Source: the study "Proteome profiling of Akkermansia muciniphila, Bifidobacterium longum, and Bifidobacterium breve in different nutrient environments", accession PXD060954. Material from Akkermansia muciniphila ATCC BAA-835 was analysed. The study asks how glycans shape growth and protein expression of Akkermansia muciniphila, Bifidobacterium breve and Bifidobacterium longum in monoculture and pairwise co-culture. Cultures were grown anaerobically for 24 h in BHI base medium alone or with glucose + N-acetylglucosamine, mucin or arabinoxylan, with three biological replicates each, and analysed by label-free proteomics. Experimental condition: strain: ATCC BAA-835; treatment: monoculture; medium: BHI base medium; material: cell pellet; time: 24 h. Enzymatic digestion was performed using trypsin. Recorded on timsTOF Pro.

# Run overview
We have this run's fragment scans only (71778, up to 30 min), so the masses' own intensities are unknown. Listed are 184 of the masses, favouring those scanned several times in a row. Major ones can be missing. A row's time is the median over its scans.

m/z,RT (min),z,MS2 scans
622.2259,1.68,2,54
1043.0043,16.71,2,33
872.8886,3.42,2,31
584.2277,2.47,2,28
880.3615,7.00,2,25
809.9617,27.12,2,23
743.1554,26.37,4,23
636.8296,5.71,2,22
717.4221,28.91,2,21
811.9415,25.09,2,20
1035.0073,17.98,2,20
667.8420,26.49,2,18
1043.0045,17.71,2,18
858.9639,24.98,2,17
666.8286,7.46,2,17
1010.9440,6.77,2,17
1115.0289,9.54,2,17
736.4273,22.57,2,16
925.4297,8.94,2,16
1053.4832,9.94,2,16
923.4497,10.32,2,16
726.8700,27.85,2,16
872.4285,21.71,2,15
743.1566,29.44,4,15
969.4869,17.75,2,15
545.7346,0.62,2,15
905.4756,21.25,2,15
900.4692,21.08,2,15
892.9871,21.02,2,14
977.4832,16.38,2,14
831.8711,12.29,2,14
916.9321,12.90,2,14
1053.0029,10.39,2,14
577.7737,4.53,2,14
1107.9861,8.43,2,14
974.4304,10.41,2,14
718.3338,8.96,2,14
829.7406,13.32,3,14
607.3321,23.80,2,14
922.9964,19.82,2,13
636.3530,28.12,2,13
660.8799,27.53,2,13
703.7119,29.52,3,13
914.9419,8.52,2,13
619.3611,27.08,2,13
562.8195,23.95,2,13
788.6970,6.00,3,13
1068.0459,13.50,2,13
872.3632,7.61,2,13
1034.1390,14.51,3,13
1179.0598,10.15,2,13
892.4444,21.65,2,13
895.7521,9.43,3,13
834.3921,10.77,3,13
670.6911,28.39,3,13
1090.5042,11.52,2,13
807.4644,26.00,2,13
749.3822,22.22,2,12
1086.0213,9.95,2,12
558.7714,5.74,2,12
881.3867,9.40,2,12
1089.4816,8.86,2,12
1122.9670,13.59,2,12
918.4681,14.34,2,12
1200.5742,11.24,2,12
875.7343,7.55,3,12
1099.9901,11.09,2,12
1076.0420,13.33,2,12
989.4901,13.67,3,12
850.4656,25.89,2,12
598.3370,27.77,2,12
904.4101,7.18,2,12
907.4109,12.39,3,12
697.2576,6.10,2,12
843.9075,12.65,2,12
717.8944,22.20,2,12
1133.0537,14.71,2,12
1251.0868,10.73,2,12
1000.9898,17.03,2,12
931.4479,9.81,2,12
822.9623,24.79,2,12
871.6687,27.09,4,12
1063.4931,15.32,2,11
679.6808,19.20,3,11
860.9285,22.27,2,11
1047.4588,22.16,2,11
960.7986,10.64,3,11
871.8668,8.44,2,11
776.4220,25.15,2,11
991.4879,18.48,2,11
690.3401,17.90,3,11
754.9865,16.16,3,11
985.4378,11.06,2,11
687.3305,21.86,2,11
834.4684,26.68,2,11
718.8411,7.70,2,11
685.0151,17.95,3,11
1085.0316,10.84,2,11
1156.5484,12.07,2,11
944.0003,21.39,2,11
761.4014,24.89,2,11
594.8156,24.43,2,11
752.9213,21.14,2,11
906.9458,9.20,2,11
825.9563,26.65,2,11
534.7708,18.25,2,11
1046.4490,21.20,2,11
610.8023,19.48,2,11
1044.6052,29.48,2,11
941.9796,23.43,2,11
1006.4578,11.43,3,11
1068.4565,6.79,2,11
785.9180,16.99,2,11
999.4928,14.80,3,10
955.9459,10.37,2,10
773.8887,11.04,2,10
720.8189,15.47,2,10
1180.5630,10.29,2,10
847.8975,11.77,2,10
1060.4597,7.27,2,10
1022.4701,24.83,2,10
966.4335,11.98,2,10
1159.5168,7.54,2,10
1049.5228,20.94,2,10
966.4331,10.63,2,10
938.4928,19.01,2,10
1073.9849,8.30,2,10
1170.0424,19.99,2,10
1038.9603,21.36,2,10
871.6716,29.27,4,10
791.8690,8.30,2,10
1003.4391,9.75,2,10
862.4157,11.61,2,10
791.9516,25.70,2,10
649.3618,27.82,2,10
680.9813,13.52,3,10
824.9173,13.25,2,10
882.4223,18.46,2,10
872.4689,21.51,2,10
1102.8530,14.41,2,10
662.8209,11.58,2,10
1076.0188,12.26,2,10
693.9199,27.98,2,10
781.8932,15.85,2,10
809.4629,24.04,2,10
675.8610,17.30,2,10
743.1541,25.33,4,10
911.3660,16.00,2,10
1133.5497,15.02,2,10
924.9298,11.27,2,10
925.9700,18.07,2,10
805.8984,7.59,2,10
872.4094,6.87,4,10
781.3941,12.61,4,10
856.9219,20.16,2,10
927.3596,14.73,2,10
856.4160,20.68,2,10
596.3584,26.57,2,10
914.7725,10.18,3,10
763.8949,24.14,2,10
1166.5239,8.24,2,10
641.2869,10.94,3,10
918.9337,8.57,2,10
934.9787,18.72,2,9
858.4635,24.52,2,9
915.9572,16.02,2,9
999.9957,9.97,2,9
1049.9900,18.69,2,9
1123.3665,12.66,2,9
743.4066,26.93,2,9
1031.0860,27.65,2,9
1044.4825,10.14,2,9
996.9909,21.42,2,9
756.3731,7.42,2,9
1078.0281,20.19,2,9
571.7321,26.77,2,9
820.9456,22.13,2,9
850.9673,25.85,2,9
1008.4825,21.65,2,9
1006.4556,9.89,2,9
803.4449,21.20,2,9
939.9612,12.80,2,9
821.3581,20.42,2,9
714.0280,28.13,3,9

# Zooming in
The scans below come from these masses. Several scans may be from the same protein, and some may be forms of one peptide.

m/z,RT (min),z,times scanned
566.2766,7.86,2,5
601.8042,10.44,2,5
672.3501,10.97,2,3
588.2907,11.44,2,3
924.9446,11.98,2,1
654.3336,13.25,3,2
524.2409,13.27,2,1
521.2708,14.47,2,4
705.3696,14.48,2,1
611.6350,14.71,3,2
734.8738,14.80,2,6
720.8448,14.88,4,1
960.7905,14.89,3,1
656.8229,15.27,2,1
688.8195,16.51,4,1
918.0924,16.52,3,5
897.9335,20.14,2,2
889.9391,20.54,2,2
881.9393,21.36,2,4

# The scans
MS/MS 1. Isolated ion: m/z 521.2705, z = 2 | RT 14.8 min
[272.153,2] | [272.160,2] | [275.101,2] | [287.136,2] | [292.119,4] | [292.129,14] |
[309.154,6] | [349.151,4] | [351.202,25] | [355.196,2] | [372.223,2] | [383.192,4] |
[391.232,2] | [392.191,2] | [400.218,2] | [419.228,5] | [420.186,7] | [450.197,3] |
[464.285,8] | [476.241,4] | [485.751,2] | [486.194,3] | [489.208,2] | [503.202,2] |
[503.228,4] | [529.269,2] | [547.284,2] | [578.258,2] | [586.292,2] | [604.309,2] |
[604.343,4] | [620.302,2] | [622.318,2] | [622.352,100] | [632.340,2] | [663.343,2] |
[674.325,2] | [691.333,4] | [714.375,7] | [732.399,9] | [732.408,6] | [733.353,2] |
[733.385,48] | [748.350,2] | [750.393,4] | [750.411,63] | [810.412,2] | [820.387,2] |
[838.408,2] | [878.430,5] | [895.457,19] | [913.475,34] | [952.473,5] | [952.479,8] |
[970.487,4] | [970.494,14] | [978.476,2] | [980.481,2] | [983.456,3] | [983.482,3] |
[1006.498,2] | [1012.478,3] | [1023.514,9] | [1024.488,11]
Candidate peptides:
1. AGYQTGLFGK: confident, 99%
Assignments:
- 622.352: y6
- 750.411: y7
- 733.385: y7-NH3
- 913.475: y8
- 351.202: y3
- 895.457: y8-H2O
- 292.129: b3
- 970.494: y9
- 464.285: y4
- 952.479: y9-H2O
- 420.186: b4
- 732.408: y7-H2O
- 419.228: internal TGLF
- 604.343: y6-H2O
- 503.228: b5-H2O
- 691.333: b7
- 349.151: internal GYQ
- 450.197: internal GYQT
- 392.191: a4
- 400.218: internal QTGL
- 810.412: a8
- 485.751: y9(2+)
- 820.387: b8-H2O
- 663.343: a7
- 287.136: internal QTG
- 272.160: internal TGL
- 578.258: b6
- 838.408: b8

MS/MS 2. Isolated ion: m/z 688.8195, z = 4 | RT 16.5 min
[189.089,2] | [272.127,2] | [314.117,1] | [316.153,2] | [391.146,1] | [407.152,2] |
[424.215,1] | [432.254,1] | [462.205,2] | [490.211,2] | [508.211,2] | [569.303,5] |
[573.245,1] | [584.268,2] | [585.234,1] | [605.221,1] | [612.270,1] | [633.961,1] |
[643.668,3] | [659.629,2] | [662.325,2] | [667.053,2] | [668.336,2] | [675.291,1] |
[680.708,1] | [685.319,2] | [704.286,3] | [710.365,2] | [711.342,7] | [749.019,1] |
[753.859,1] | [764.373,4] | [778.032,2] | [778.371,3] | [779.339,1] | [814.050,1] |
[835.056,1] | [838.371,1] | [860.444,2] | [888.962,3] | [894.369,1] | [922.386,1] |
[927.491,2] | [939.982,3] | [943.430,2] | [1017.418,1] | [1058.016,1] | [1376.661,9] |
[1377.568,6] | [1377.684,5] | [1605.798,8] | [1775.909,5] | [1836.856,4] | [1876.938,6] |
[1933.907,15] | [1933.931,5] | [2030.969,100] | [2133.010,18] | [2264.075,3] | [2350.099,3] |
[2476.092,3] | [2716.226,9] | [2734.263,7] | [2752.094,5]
Candidate peptides:
1. VDTSSMTPPANFHDDYANRPEFLK: probable, 90%
Assignments:
- 2030.969: y17
- 711.342: y18(3+)
- 1933.931: y16
- 569.303: y9(2+)
- 1836.856: y15
- 2476.092: b22-NH3
- 704.286: b7-H2O
- 2350.099: y20
- 316.153: b3
- 490.211: b5
- 1058.016: y18-NH3(2+)
- 391.146: internal DTSS

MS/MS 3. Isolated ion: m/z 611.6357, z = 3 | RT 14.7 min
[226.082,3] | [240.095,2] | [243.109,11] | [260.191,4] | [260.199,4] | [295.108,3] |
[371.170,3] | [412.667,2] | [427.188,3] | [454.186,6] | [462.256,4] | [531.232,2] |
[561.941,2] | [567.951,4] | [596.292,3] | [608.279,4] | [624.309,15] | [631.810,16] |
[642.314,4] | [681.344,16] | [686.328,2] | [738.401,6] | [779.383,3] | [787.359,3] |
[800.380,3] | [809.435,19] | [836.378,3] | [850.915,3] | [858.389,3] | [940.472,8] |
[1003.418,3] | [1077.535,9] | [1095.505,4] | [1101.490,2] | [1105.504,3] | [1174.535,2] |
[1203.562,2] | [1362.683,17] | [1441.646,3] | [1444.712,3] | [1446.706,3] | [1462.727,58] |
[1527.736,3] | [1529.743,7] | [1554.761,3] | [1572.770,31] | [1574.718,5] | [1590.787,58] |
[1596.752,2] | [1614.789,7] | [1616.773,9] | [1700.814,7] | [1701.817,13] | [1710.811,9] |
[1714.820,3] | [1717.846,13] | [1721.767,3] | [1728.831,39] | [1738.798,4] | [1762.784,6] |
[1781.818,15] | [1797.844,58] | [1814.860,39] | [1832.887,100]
Candidate peptides:
1. NQQTVANHMAIYSDLK: confident, 99%
Assignments:
- 1832.887: prec
- 1590.787: y14
- 1462.727: y13
- 1572.770: y14-H2O
- 809.435: y7
- 681.344: y12(2+)
- 631.810: y11(2+)
- 624.309: b6-H2O
- 1701.817: y15-NH3
- 243.109: b2
- 1077.535: y9
- 940.472: y8
- 1700.814: y15-H2O
- 738.401: y6
- 454.186: internal ANHM
- 260.199: y2
- 1095.505: b10
- 462.256: y4
- 642.314: b6
- 1444.712: y13-H2O
- 850.915: y15-H2O(2+)
- 596.292: y10(2+)
- 226.082: b2-NH3
- 1441.646: b13-NH3
- 371.170: b3
- 787.359: b14(2+)
- 1174.535: y10-NH3
- 686.328: b12(2+)

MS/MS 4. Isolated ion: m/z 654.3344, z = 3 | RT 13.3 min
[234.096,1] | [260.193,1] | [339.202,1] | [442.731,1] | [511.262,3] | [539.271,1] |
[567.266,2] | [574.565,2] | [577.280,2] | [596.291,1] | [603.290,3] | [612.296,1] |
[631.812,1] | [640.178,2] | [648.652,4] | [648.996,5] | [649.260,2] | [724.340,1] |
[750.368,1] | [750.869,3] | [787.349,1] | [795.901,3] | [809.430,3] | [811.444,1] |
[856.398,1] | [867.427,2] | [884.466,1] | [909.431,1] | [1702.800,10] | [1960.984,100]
Against scan 3, this peptide measures about 128.10 Da heavier. The peaks in common include scan 3's y2, y7, y10(2+) and y11(2+). Shifted by that mass, divided by the ion's charge: that scan's b12(2+) to 750.368 (b13(2+) here).
Candidate peptides:
1. KNQQTVANHMAIYSDLK: confident, 99%
Assignments:
- 1960.984: prec
- 648.652: prec-NH3(3+)
- 603.290: b11-H2O(2+)
- 795.901: y14(2+)
- 809.430: y7
- 511.262: b9(2+)
- 867.427: b8-NH3
- 596.291: y10(2+)
- 442.731: b8(2+)
- 612.296: b11(2+)
- 884.466: b8
- 750.368: b13(2+)
- 260.193: y2
- 631.812: y11(2+)
- 539.271: y9(2+)

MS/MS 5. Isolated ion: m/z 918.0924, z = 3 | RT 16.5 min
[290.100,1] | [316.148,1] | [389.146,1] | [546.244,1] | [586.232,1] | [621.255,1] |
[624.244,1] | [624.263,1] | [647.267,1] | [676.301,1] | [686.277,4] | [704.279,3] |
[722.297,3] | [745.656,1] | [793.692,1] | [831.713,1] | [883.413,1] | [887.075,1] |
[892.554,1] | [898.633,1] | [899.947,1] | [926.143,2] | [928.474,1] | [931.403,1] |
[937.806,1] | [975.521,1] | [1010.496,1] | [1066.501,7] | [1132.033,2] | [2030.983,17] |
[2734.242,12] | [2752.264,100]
Candidate peptides:
1. VDTSSMTPPANFHDDYANRPEFLK: possible, 60%
Assignments:
- 2752.264: prec
- 2030.983: y17
- 1066.501: y18(2+)
- 722.297: b7
- 704.279: b7-H2O
- 1132.033: y19(2+)
- 316.148: b3
- 883.413: y14(2+)
- 621.255: b6

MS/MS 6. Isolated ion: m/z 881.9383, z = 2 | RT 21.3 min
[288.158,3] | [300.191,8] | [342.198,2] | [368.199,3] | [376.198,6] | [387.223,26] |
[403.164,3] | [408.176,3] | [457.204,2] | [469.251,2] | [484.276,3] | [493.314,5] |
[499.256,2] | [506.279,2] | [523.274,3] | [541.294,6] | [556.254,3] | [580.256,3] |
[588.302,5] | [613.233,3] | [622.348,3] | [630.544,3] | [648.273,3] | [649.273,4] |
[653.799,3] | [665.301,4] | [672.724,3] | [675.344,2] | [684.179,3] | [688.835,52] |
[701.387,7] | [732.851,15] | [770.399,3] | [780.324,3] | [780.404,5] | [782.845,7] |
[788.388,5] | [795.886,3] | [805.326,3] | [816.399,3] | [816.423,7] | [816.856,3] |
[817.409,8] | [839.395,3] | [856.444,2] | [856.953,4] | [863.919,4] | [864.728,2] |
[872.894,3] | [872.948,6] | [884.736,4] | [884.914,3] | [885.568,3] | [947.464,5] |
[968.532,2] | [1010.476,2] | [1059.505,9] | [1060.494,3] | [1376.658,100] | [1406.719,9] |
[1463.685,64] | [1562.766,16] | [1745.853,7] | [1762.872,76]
Candidate peptides:
1. SIVSPGYGWDLGELNR: confident, 99%
Assignments:
- 1376.658: y12
- 1762.872: prec
- 1463.685: y13
- 688.835: y12(2+)
- 387.223: b4
- 1562.766: y14
- 1059.505: y9
- 300.191: b3
- 816.423: y7
- 701.387: y6
- 872.948: prec-H2O(2+)
- 541.294: b6
- 947.464: b9
- 588.302: y5
- 484.276: b5

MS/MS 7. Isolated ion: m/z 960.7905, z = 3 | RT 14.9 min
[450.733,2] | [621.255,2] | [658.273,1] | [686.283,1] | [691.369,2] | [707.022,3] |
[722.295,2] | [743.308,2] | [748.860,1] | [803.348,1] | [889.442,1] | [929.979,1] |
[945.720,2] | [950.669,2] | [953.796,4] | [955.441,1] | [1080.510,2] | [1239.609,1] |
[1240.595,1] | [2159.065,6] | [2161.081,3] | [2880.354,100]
Candidate peptides:
1. VDTSSMTPPANFHDDYANRPEFLKK: possible, 60%
Assignments:
- 2880.354: prec
- 2159.065: y18
- 722.295: b7
- 621.255: b6
- 1239.609: y21(2+)

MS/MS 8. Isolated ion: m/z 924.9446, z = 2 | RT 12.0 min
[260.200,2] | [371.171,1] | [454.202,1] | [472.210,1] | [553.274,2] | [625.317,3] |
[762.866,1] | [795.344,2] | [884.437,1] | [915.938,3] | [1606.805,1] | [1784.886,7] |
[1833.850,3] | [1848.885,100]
Relative to scan 3, the neutral mass is about 15.99 Da heavier. Shared peaks include that scan's b3 and y2. Shifted by that mass, divided by the ion's charge: scan 3's b14(2+) to 795.344, y14 to 1606.805.
Candidate peptides:
1. NQQTVANHM[Oxidation]AIYSDLK: probable, 90%
Assignments:
- 1848.885: prec
- 915.938: prec-H2O(2+)
- 625.317: y5
- 553.274: b5-H2O
- 260.200: y2
- 795.344: b14(2+)
- 1606.805: y14
- 472.210: b4
- 371.171: b3
- 454.202: b4-H2O

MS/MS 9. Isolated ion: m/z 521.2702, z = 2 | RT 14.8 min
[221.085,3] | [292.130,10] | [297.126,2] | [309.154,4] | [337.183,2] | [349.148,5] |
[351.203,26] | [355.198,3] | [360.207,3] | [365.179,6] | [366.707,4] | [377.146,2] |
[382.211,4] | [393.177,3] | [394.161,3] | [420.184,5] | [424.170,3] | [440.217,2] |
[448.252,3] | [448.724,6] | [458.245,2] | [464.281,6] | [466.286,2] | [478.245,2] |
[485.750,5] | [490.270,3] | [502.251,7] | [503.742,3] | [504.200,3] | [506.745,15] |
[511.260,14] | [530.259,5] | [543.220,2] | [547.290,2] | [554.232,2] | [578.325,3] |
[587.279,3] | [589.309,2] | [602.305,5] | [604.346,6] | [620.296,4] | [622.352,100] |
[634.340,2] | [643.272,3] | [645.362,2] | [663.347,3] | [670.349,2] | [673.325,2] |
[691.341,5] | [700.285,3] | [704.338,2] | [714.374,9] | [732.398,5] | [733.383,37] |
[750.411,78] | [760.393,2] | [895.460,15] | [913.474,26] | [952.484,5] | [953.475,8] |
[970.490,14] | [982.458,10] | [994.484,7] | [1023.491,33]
The same precursor as scan 1 and at about the same time. Recurring here: that scan's b7, y3, y4, y6, y7, y8, y9 and y9(2+).
Candidate peptides:
1. AGYQTGLFGK: confident, 99%
Assignments:
- 622.352: y6
- 750.411: y7
- 733.383: y7-NH3
- 913.474: y8
- 351.203: y3
- 895.460: y8-H2O
- 970.490: y9
- 292.130: b3
- 953.475: y9-NH3
- 464.281: y4
- 448.724: y8-NH3(2+)
- 604.346: y6-H2O
- 349.148: internal GYQ
- 420.184: b4
- 732.398: y7-H2O
- 485.750: y9(2+)
- 952.484: y9-H2O
- 691.341: b7
- 366.707: y7-H2O(2+)
- 393.177: internal YQT
- 504.200: b5-NH3
- 663.347: a7
- 673.325: b7-H2O

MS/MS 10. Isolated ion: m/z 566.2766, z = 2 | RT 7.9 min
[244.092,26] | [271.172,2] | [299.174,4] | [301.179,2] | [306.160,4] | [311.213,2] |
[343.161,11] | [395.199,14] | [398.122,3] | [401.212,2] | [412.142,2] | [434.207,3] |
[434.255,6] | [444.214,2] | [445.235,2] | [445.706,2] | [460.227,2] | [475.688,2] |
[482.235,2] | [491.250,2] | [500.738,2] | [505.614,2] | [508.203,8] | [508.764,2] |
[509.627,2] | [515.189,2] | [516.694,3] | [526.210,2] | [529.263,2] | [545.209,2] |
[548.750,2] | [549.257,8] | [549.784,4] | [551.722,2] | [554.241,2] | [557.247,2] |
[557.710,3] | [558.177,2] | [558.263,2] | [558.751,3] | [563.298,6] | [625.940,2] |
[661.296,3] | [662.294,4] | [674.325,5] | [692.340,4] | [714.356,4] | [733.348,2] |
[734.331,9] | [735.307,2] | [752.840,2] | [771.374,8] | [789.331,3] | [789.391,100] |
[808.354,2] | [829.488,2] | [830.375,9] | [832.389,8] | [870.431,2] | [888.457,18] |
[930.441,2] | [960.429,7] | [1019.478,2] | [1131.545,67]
Candidate peptides:
1. DQVPEEMRK: confident, 99%
Assignments:
- 789.391: y6
- 1131.545: prec
- 244.092: b2
- 888.457: y7
- 395.199: y6(2+)
- 343.161: b3
- 771.374: y6-H2O
- 434.255: y3
- 563.298: y4
- 674.325: y5-H2O
- 692.340: y5
- 508.764: y8(2+)

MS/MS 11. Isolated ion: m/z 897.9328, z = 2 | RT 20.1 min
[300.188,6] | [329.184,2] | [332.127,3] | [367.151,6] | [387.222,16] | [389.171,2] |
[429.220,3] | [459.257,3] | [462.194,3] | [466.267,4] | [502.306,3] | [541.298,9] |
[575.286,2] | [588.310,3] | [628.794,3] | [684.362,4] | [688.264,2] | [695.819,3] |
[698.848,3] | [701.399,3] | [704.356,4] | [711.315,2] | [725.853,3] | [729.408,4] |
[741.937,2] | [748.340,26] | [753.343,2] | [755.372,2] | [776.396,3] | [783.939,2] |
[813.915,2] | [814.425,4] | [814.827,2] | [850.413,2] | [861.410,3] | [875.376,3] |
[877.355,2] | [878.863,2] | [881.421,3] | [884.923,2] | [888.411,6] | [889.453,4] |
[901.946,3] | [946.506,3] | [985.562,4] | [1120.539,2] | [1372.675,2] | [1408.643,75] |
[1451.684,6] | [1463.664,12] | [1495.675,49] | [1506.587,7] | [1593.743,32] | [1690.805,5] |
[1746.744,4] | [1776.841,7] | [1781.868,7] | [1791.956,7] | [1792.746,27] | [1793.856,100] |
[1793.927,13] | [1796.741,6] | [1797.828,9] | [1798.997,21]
Candidate peptides:
1. SIVSPGYGW[Dioxidation]DLGELNR: possible, 40%
Assignments:
- 1408.643: y12
- 1495.675: y13
- 748.340: y13(2+)
- 387.222: b4
- 541.298: b6
- 300.188: b3
- 1690.805: y15-NH3
- 704.356: b7
- 466.267: b5-H2O
- 684.362: y6-NH3
- 588.310: y5
- 695.819: y12-H2O(2+)
- 701.399: y6

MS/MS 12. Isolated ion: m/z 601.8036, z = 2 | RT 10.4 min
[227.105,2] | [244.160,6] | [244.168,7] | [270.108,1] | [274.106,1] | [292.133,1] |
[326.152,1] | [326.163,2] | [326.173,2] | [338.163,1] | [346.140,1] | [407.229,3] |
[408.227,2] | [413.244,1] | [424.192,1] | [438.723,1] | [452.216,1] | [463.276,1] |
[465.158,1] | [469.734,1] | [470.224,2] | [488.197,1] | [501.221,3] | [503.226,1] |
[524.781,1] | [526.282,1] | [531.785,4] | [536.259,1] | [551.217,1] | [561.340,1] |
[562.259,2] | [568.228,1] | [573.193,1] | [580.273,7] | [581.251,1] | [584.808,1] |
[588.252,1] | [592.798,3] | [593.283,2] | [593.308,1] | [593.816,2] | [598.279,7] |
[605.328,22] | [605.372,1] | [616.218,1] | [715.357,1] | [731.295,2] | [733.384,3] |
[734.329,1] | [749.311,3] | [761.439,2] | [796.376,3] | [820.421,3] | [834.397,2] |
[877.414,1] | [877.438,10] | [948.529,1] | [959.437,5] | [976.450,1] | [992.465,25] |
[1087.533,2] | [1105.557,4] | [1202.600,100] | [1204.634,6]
Candidate peptides:
1. PLDGSQPTYPK: confident, 99%
Assignments:
- 1202.600: prec
- 992.465: y9
- 605.328: y5
- 877.438: y8
- 244.168: y2
- 580.273: b6-H2O
- 598.279: b6
- 959.437: b9
- 1105.557: y10
- 407.229: y3
- 796.376: b8
- 820.421: y7
- 733.384: y6
- 592.798: prec-H2O(2+)
- 326.173: b3
- 470.224: b5
- 593.283: prec-NH3(2+)
- 1087.533: y10-H2O
- 581.251: b6-NH3
- 452.216: b5-H2O

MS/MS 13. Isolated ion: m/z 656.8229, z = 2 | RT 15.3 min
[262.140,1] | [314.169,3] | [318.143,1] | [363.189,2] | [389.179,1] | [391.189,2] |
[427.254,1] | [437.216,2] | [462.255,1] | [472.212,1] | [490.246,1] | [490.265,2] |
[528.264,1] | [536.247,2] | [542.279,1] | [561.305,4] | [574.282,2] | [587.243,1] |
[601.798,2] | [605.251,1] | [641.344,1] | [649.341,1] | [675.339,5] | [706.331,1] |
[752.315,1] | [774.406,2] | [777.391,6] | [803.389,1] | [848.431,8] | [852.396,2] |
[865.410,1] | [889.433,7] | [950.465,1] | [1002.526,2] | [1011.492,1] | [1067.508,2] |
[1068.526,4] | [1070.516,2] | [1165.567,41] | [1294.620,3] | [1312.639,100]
Candidate peptides:
1. FPGYATDVVTDK: confident, 99%
Assignments:
- 1312.639: prec
- 1165.567: y11
- 848.431: y8
- 777.391: y7
- 1068.526: y10
- 314.169: internal DVV
- 363.189: y3
- 574.282: y11-H2O(2+)
- 536.247: b5
- 1011.492: y9
- 462.255: y4
- 950.465: b9
- 389.179: internal PGYA
- 318.143: internal PGY
- 262.140: y2
- 752.315: b7
- 605.251: internal PGYATD

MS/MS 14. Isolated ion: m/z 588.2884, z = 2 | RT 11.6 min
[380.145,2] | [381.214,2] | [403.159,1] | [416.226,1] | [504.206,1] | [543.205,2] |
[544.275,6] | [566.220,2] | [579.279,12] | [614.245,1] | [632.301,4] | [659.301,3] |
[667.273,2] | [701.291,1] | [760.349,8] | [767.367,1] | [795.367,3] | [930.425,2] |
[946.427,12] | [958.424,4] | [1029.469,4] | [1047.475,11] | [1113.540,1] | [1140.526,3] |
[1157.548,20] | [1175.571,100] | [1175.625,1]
Candidate peptides:
1. KTWTDYYAK: confident, 99%
Assignments:
- 1175.571: prec
- 946.427: y7
- 579.279: prec-H2O(2+)
- 1047.475: y8
- 760.349: y6
- 544.275: y4
- 632.301: b5
- 1029.469: b8
- 958.424: b7
- 795.367: b6
- 659.301: y5
- 381.214: y3
- 380.145: internal TDY
- 566.220: internal WTDY
- 543.205: internal TDYY
- 416.226: b3
- 403.159: internal WTD
- 767.367: a6
- 504.206: internal TWTD

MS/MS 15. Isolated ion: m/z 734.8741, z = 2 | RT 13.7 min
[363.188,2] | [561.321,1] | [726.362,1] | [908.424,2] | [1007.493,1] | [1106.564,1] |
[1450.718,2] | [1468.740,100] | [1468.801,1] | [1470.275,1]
Relative to scan 13, this peptide measures about 156.10 Da heavier. The peaks in common include scan 13's y3. Moved by the same mass: that scan's b7 to 908.424 (b8 here), b9 to 1106.564 (b10 here).
Candidate peptides:
1. RFPGYATDVVTDK: probable, 90%
Assignments:
- 1468.740: prec
- 908.424: b8
- 363.188: y3
- 726.362: prec-NH3(2+)
- 1106.564: b10
- 1007.493: b9
- 561.321: y5

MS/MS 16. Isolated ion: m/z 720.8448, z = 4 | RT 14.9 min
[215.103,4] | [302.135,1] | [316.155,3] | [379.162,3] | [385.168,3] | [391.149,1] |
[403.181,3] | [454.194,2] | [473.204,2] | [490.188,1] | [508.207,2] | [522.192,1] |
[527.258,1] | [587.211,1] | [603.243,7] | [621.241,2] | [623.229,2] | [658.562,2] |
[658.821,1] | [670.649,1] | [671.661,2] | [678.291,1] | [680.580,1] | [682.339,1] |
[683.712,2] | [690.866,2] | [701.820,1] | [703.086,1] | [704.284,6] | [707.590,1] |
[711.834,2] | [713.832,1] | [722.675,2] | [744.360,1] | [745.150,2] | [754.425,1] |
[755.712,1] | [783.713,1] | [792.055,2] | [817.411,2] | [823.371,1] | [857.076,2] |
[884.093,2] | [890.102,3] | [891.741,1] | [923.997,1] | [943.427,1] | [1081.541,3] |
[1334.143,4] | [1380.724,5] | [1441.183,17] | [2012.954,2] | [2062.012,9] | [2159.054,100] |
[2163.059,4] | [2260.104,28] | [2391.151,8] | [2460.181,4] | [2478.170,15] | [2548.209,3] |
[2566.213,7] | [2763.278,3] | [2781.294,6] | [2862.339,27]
Compared with scan 2, the neutral mass is about 128.10 Da heavier. Shifted by that mass: that scan's y16 to 2062.012 (y17 here), y17 to 2159.054 (y18 here), y20 to 2478.170 (y21 here).
Candidate peptides:
1. VDTSSMTPPANFHDDYANRPEFLKK: probable, 90%
Assignments:
- 2159.054: y18
- 2260.104: y19
- 2478.170: y21
- 2062.012: y17
- 2391.151: y20
- 603.243: b6-H2O
- 2781.294: y24
- 704.284: b7-H2O
- 1380.724: y11
- 2460.181: y21-H2O
- 215.103: b2
- 2548.209: y22-NH3
- 2763.278: y24-H2O
- 403.181: b4
- 385.168: b4-H2O
- 690.866: y11(2+)
- 527.258: internal PPANF

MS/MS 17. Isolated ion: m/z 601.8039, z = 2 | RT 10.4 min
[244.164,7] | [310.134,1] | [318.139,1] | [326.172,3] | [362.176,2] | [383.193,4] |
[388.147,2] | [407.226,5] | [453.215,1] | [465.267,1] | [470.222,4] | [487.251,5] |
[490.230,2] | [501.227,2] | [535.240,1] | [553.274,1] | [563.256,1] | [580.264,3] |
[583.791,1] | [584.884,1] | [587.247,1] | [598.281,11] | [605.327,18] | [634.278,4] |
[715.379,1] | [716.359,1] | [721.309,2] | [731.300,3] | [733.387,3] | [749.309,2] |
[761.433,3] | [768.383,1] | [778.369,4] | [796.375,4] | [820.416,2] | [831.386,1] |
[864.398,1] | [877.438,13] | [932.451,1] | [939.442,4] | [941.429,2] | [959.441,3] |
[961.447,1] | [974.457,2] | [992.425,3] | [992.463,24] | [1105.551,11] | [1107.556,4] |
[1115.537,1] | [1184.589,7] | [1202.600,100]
Same precursor as scan 12 and at about the same time. Recurring here: that scan's y2, y3, y5, y6, y7, y8, y9 and y10.
Candidate peptides:
1. PLDGSQPTYPK: confident, 99%
Assignments:
- 1202.600: prec
- 992.463: y9
- 605.327: y5
- 877.438: y8
- 598.281: b6
- 1105.551: y10
- 244.164: y2
- 407.226: y3
- 796.375: b8
- 383.193: b4
- 470.222: b5
- 778.369: b8-H2O
- 580.264: b6-H2O
- 959.441: b9
- 326.172: b3
- 733.387: y6
- 490.230: internal QPTY
- 974.457: y9-H2O
- 941.429: b9-H2O
- 820.416: y7
- 388.147: internal DGSQ
- 768.383: a8
- 553.274: y10(2+)
- 715.379: y6-H2O
- 716.359: y6-NH3

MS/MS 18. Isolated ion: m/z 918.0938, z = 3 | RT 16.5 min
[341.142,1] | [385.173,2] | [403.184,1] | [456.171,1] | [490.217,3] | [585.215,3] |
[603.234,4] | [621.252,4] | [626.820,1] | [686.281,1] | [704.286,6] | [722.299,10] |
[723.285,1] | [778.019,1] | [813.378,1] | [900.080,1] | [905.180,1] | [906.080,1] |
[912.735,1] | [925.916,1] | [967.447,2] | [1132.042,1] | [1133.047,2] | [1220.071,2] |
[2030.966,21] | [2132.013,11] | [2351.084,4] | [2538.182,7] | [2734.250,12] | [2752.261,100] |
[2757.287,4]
Against scan 16, the neutral mass is about 128.09 Da lighter. The peaks in common include that scan's b4. Shifted by that mass, divided by the ion's charge: that scan's y11(2+) to 626.820 (y10(2+) here), y18 to 2030.966 (y17 here), y19 to 2132.013 (y18 here).
Candidate peptides:
1. VDTSSMTPPANFHDDYANRPEFLK: probable, 90%
Assignments:
- 2752.261: prec
- 2030.966: y17
- 2132.013: y18
- 722.299: b7
- 2538.182: y22
- 704.286: b7-H2O
- 603.234: b6-H2O
- 621.252: b6
- 490.217: b5
- 967.447: y16(2+)
- 385.173: b4-H2O
- 1132.042: y19(2+)
- 403.184: b4
- 626.820: y10(2+)

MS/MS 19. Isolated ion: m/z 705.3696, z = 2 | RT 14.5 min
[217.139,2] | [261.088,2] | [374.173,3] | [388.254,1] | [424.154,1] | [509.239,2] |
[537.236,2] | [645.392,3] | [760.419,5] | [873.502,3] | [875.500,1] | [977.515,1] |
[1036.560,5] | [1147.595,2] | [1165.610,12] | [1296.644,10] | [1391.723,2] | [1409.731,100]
Candidate peptides:
1. LMEYLDKEGIAK: confident, 99%
Assignments:
- 1409.731: prec
- 1165.610: y10
- 1296.644: y11
- 760.419: y7
- 1036.560: y9
- 873.502: y8
- 374.173: b3
- 645.392: y6
- 217.139: a2
- 1147.595: y10-H2O
- 509.239: a4
- 537.236: b4
- 388.254: y4
- 424.154: internal MEY

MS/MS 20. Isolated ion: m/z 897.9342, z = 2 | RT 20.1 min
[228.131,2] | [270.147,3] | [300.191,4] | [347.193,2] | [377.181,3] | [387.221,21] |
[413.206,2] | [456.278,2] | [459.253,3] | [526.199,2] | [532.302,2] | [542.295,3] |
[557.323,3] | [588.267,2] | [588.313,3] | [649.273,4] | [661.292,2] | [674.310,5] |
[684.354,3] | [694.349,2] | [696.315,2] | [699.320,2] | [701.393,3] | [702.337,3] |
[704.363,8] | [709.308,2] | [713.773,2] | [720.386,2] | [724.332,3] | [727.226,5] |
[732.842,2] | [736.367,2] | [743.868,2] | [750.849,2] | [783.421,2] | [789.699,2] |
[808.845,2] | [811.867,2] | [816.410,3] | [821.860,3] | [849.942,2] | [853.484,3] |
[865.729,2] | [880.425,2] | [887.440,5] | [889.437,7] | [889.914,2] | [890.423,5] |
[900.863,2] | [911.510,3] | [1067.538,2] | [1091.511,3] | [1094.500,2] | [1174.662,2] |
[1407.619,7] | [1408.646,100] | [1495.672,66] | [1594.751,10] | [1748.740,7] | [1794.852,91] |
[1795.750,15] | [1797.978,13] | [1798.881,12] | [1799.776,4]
Candidate peptides:
1. SIVSPGYGW[Dioxidation]DLGELNR: possible, 40%
Assignments:
- 1408.646: y12
- 1794.852: prec
- 1495.672: y13
- 387.221: b4
- 1594.751: y14
- 704.363: b7
- 889.437: prec-NH3(2+)
- 300.191: b3
- 588.313: y5
- 684.354: y6-NH3
- 1091.511: y9
- 816.410: y7
- 701.393: y6
- 696.315: y12-NH3(2+)
- 228.131: internal LN
- 1094.500: b10

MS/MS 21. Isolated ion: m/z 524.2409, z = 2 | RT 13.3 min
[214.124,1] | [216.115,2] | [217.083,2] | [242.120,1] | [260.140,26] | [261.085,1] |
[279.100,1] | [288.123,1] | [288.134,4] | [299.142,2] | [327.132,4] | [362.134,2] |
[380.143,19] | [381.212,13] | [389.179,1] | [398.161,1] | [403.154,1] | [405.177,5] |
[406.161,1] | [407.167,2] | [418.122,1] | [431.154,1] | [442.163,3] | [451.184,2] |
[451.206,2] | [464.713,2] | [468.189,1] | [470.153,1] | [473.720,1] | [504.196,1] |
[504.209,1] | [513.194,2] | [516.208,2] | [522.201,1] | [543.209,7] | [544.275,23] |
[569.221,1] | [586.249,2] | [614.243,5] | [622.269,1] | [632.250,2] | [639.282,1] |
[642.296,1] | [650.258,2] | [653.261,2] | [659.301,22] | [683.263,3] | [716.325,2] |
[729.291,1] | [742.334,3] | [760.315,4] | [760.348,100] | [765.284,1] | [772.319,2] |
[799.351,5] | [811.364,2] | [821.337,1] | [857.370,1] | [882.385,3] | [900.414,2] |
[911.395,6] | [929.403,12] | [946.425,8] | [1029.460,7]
Relative to scan 14, this peptide measures about 128.10 Da lighter. The peaks in common include that scan's y3, y4, y5, y6 and y7. Moved by the same mass: scan 14's b3 to 288.134 (b2 here), b5 to 504.209 (b4 here).
Candidate peptides:
1. TWTDYYAK: confident, 99%
Assignments:
- 760.348: y6
- 260.140: a2
- 544.275: y4
- 659.301: y5
- 380.143: internal TDY
- 381.212: y3
- 929.403: y7-NH3
- 946.425: y7
- 543.209: internal TDYY
- 288.134: b2
- 327.132: internal YY
- 742.334: y6-H2O
- 442.163: internal DYY
- 464.713: y7-H2O(2+)
- 217.083: internal TD
- 513.194: internal DYYA
- 362.134: internal TDY-H2O
- 504.209: b4
- 473.720: y7(2+)
- 389.179: b3

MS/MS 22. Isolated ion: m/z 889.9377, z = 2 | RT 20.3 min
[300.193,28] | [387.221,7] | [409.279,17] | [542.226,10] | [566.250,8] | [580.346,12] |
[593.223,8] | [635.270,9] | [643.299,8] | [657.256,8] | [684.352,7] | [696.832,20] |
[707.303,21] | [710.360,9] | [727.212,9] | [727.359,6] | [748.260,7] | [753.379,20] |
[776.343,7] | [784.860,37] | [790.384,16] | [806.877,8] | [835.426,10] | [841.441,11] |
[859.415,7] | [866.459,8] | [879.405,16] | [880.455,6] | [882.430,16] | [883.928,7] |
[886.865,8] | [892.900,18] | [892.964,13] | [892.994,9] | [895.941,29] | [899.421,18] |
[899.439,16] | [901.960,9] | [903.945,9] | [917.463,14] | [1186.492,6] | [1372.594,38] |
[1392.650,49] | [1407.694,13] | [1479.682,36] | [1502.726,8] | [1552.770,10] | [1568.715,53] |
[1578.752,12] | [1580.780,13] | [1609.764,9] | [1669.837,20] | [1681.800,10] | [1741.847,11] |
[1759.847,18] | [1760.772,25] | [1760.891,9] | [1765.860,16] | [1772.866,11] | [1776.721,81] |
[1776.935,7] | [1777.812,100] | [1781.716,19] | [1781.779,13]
Candidate peptides:
1. SIVSP[Oxidation]GYGWDLGELNR: unlikely, 20%
2. SIVSPGYGW[Oxidation]DLGELNR: unlikely, 15%
Localization is not certain.
Assignments (first sequence):
- 1392.650: y12
- 1479.682: y13
- 300.193: b3
- 696.832: y12(2+)
- 1578.752: y14
- 387.221: b4

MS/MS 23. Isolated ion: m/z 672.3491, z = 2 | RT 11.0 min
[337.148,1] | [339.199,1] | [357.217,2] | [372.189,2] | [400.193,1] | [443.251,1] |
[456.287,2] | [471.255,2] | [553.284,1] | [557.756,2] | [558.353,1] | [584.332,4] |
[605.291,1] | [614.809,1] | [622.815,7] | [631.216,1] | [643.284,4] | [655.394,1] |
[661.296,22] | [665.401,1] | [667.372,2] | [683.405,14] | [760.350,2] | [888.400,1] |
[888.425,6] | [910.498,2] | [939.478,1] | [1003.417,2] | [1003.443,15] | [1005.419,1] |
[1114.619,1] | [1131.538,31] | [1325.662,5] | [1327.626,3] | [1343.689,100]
Candidate peptides:
1. VLKDQVPEEMR: confident, 99%
Assignments:
- 1343.689: prec
- 1131.538: y9
- 661.296: y5
- 1003.443: y8
- 683.405: b6
- 622.815: y10(2+)
- 888.425: y7
- 584.332: b5
- 643.284: y5-H2O
- 456.287: b4
- 557.756: y9-NH3(2+)
- 471.255: internal KDQV
- 760.350: y6
- 665.401: b6-H2O

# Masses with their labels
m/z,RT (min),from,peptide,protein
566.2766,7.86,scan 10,DQVPEEMRK,Sulfatase (B2UR15)
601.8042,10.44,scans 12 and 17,PLDGSQPTYPK,Sulfatase (B2UR15)
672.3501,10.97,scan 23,VLKDQVPEEMR,Sulfatase (B2UR15)
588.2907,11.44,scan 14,KTWTDYYAK,Sulfatase (B2UR15)
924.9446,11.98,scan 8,NQQTVANHM[Oxidation]AIYSDLK,Sulfatase (B2UR15)
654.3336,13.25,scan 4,KNQQTVANHMAIYSDLK,Sulfatase (B2UR15)
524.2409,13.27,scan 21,TWTDYYAK,Sulfatase (B2UR15)
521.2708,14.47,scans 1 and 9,AGYQTGLFGK,Sulfatase (B2UR15)
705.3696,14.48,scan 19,LMEYLDKEGIAK,Sulfatase (B2UR15)
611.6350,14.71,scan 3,NQQTVANHMAIYSDLK,Sulfatase (B2UR15)
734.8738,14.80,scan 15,RFPGYATDVVTDK,Sulfatase (B2UR15)
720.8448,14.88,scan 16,VDTSSMTPPANFHDDYANRPEFLKK,Sulfatase (B2UR15)
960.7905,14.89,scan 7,VDTSSMTPPANFHDDYANRPEFLKK (uncertain),"Sulfatase (B2UR15), if the peptide is right"
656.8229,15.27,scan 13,FPGYATDVVTDK,Sulfatase (B2UR15)
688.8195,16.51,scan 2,VDTSSMTPPANFHDDYANRPEFLK,Sulfatase (B2UR15)
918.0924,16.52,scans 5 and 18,VDTSSMTPPANFHDDYANRPEFLK,Sulfatase (B2UR15)
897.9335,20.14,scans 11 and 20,SIVSPGYGW[Dioxidation]DLGELNR (only a guess),"Sulfatase (B2UR15), if the peptide is right"
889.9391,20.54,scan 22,SIVSP[Oxidation]GYGWDLGELNR (only a guess),"Sulfatase (B2UR15), if the peptide is right"
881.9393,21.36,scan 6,SIVSPGYGWDLGELNR,Sulfatase (B2UR15)

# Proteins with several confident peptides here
- Scans 1, 2, 3, 4, 6, 8, 9, 10, 12, 13, 14, 15, 16, 17, 18, 19, 21 and 23: 14 peptides of Sulfatase (Amuc_1074, B2UR15). These scans cover residues 106-116, 121-130, 170-182, 219-287, 294-302 and 348-359 of its 552 residues. Scans 5, 7, 11, 20 and 22 may belong here too.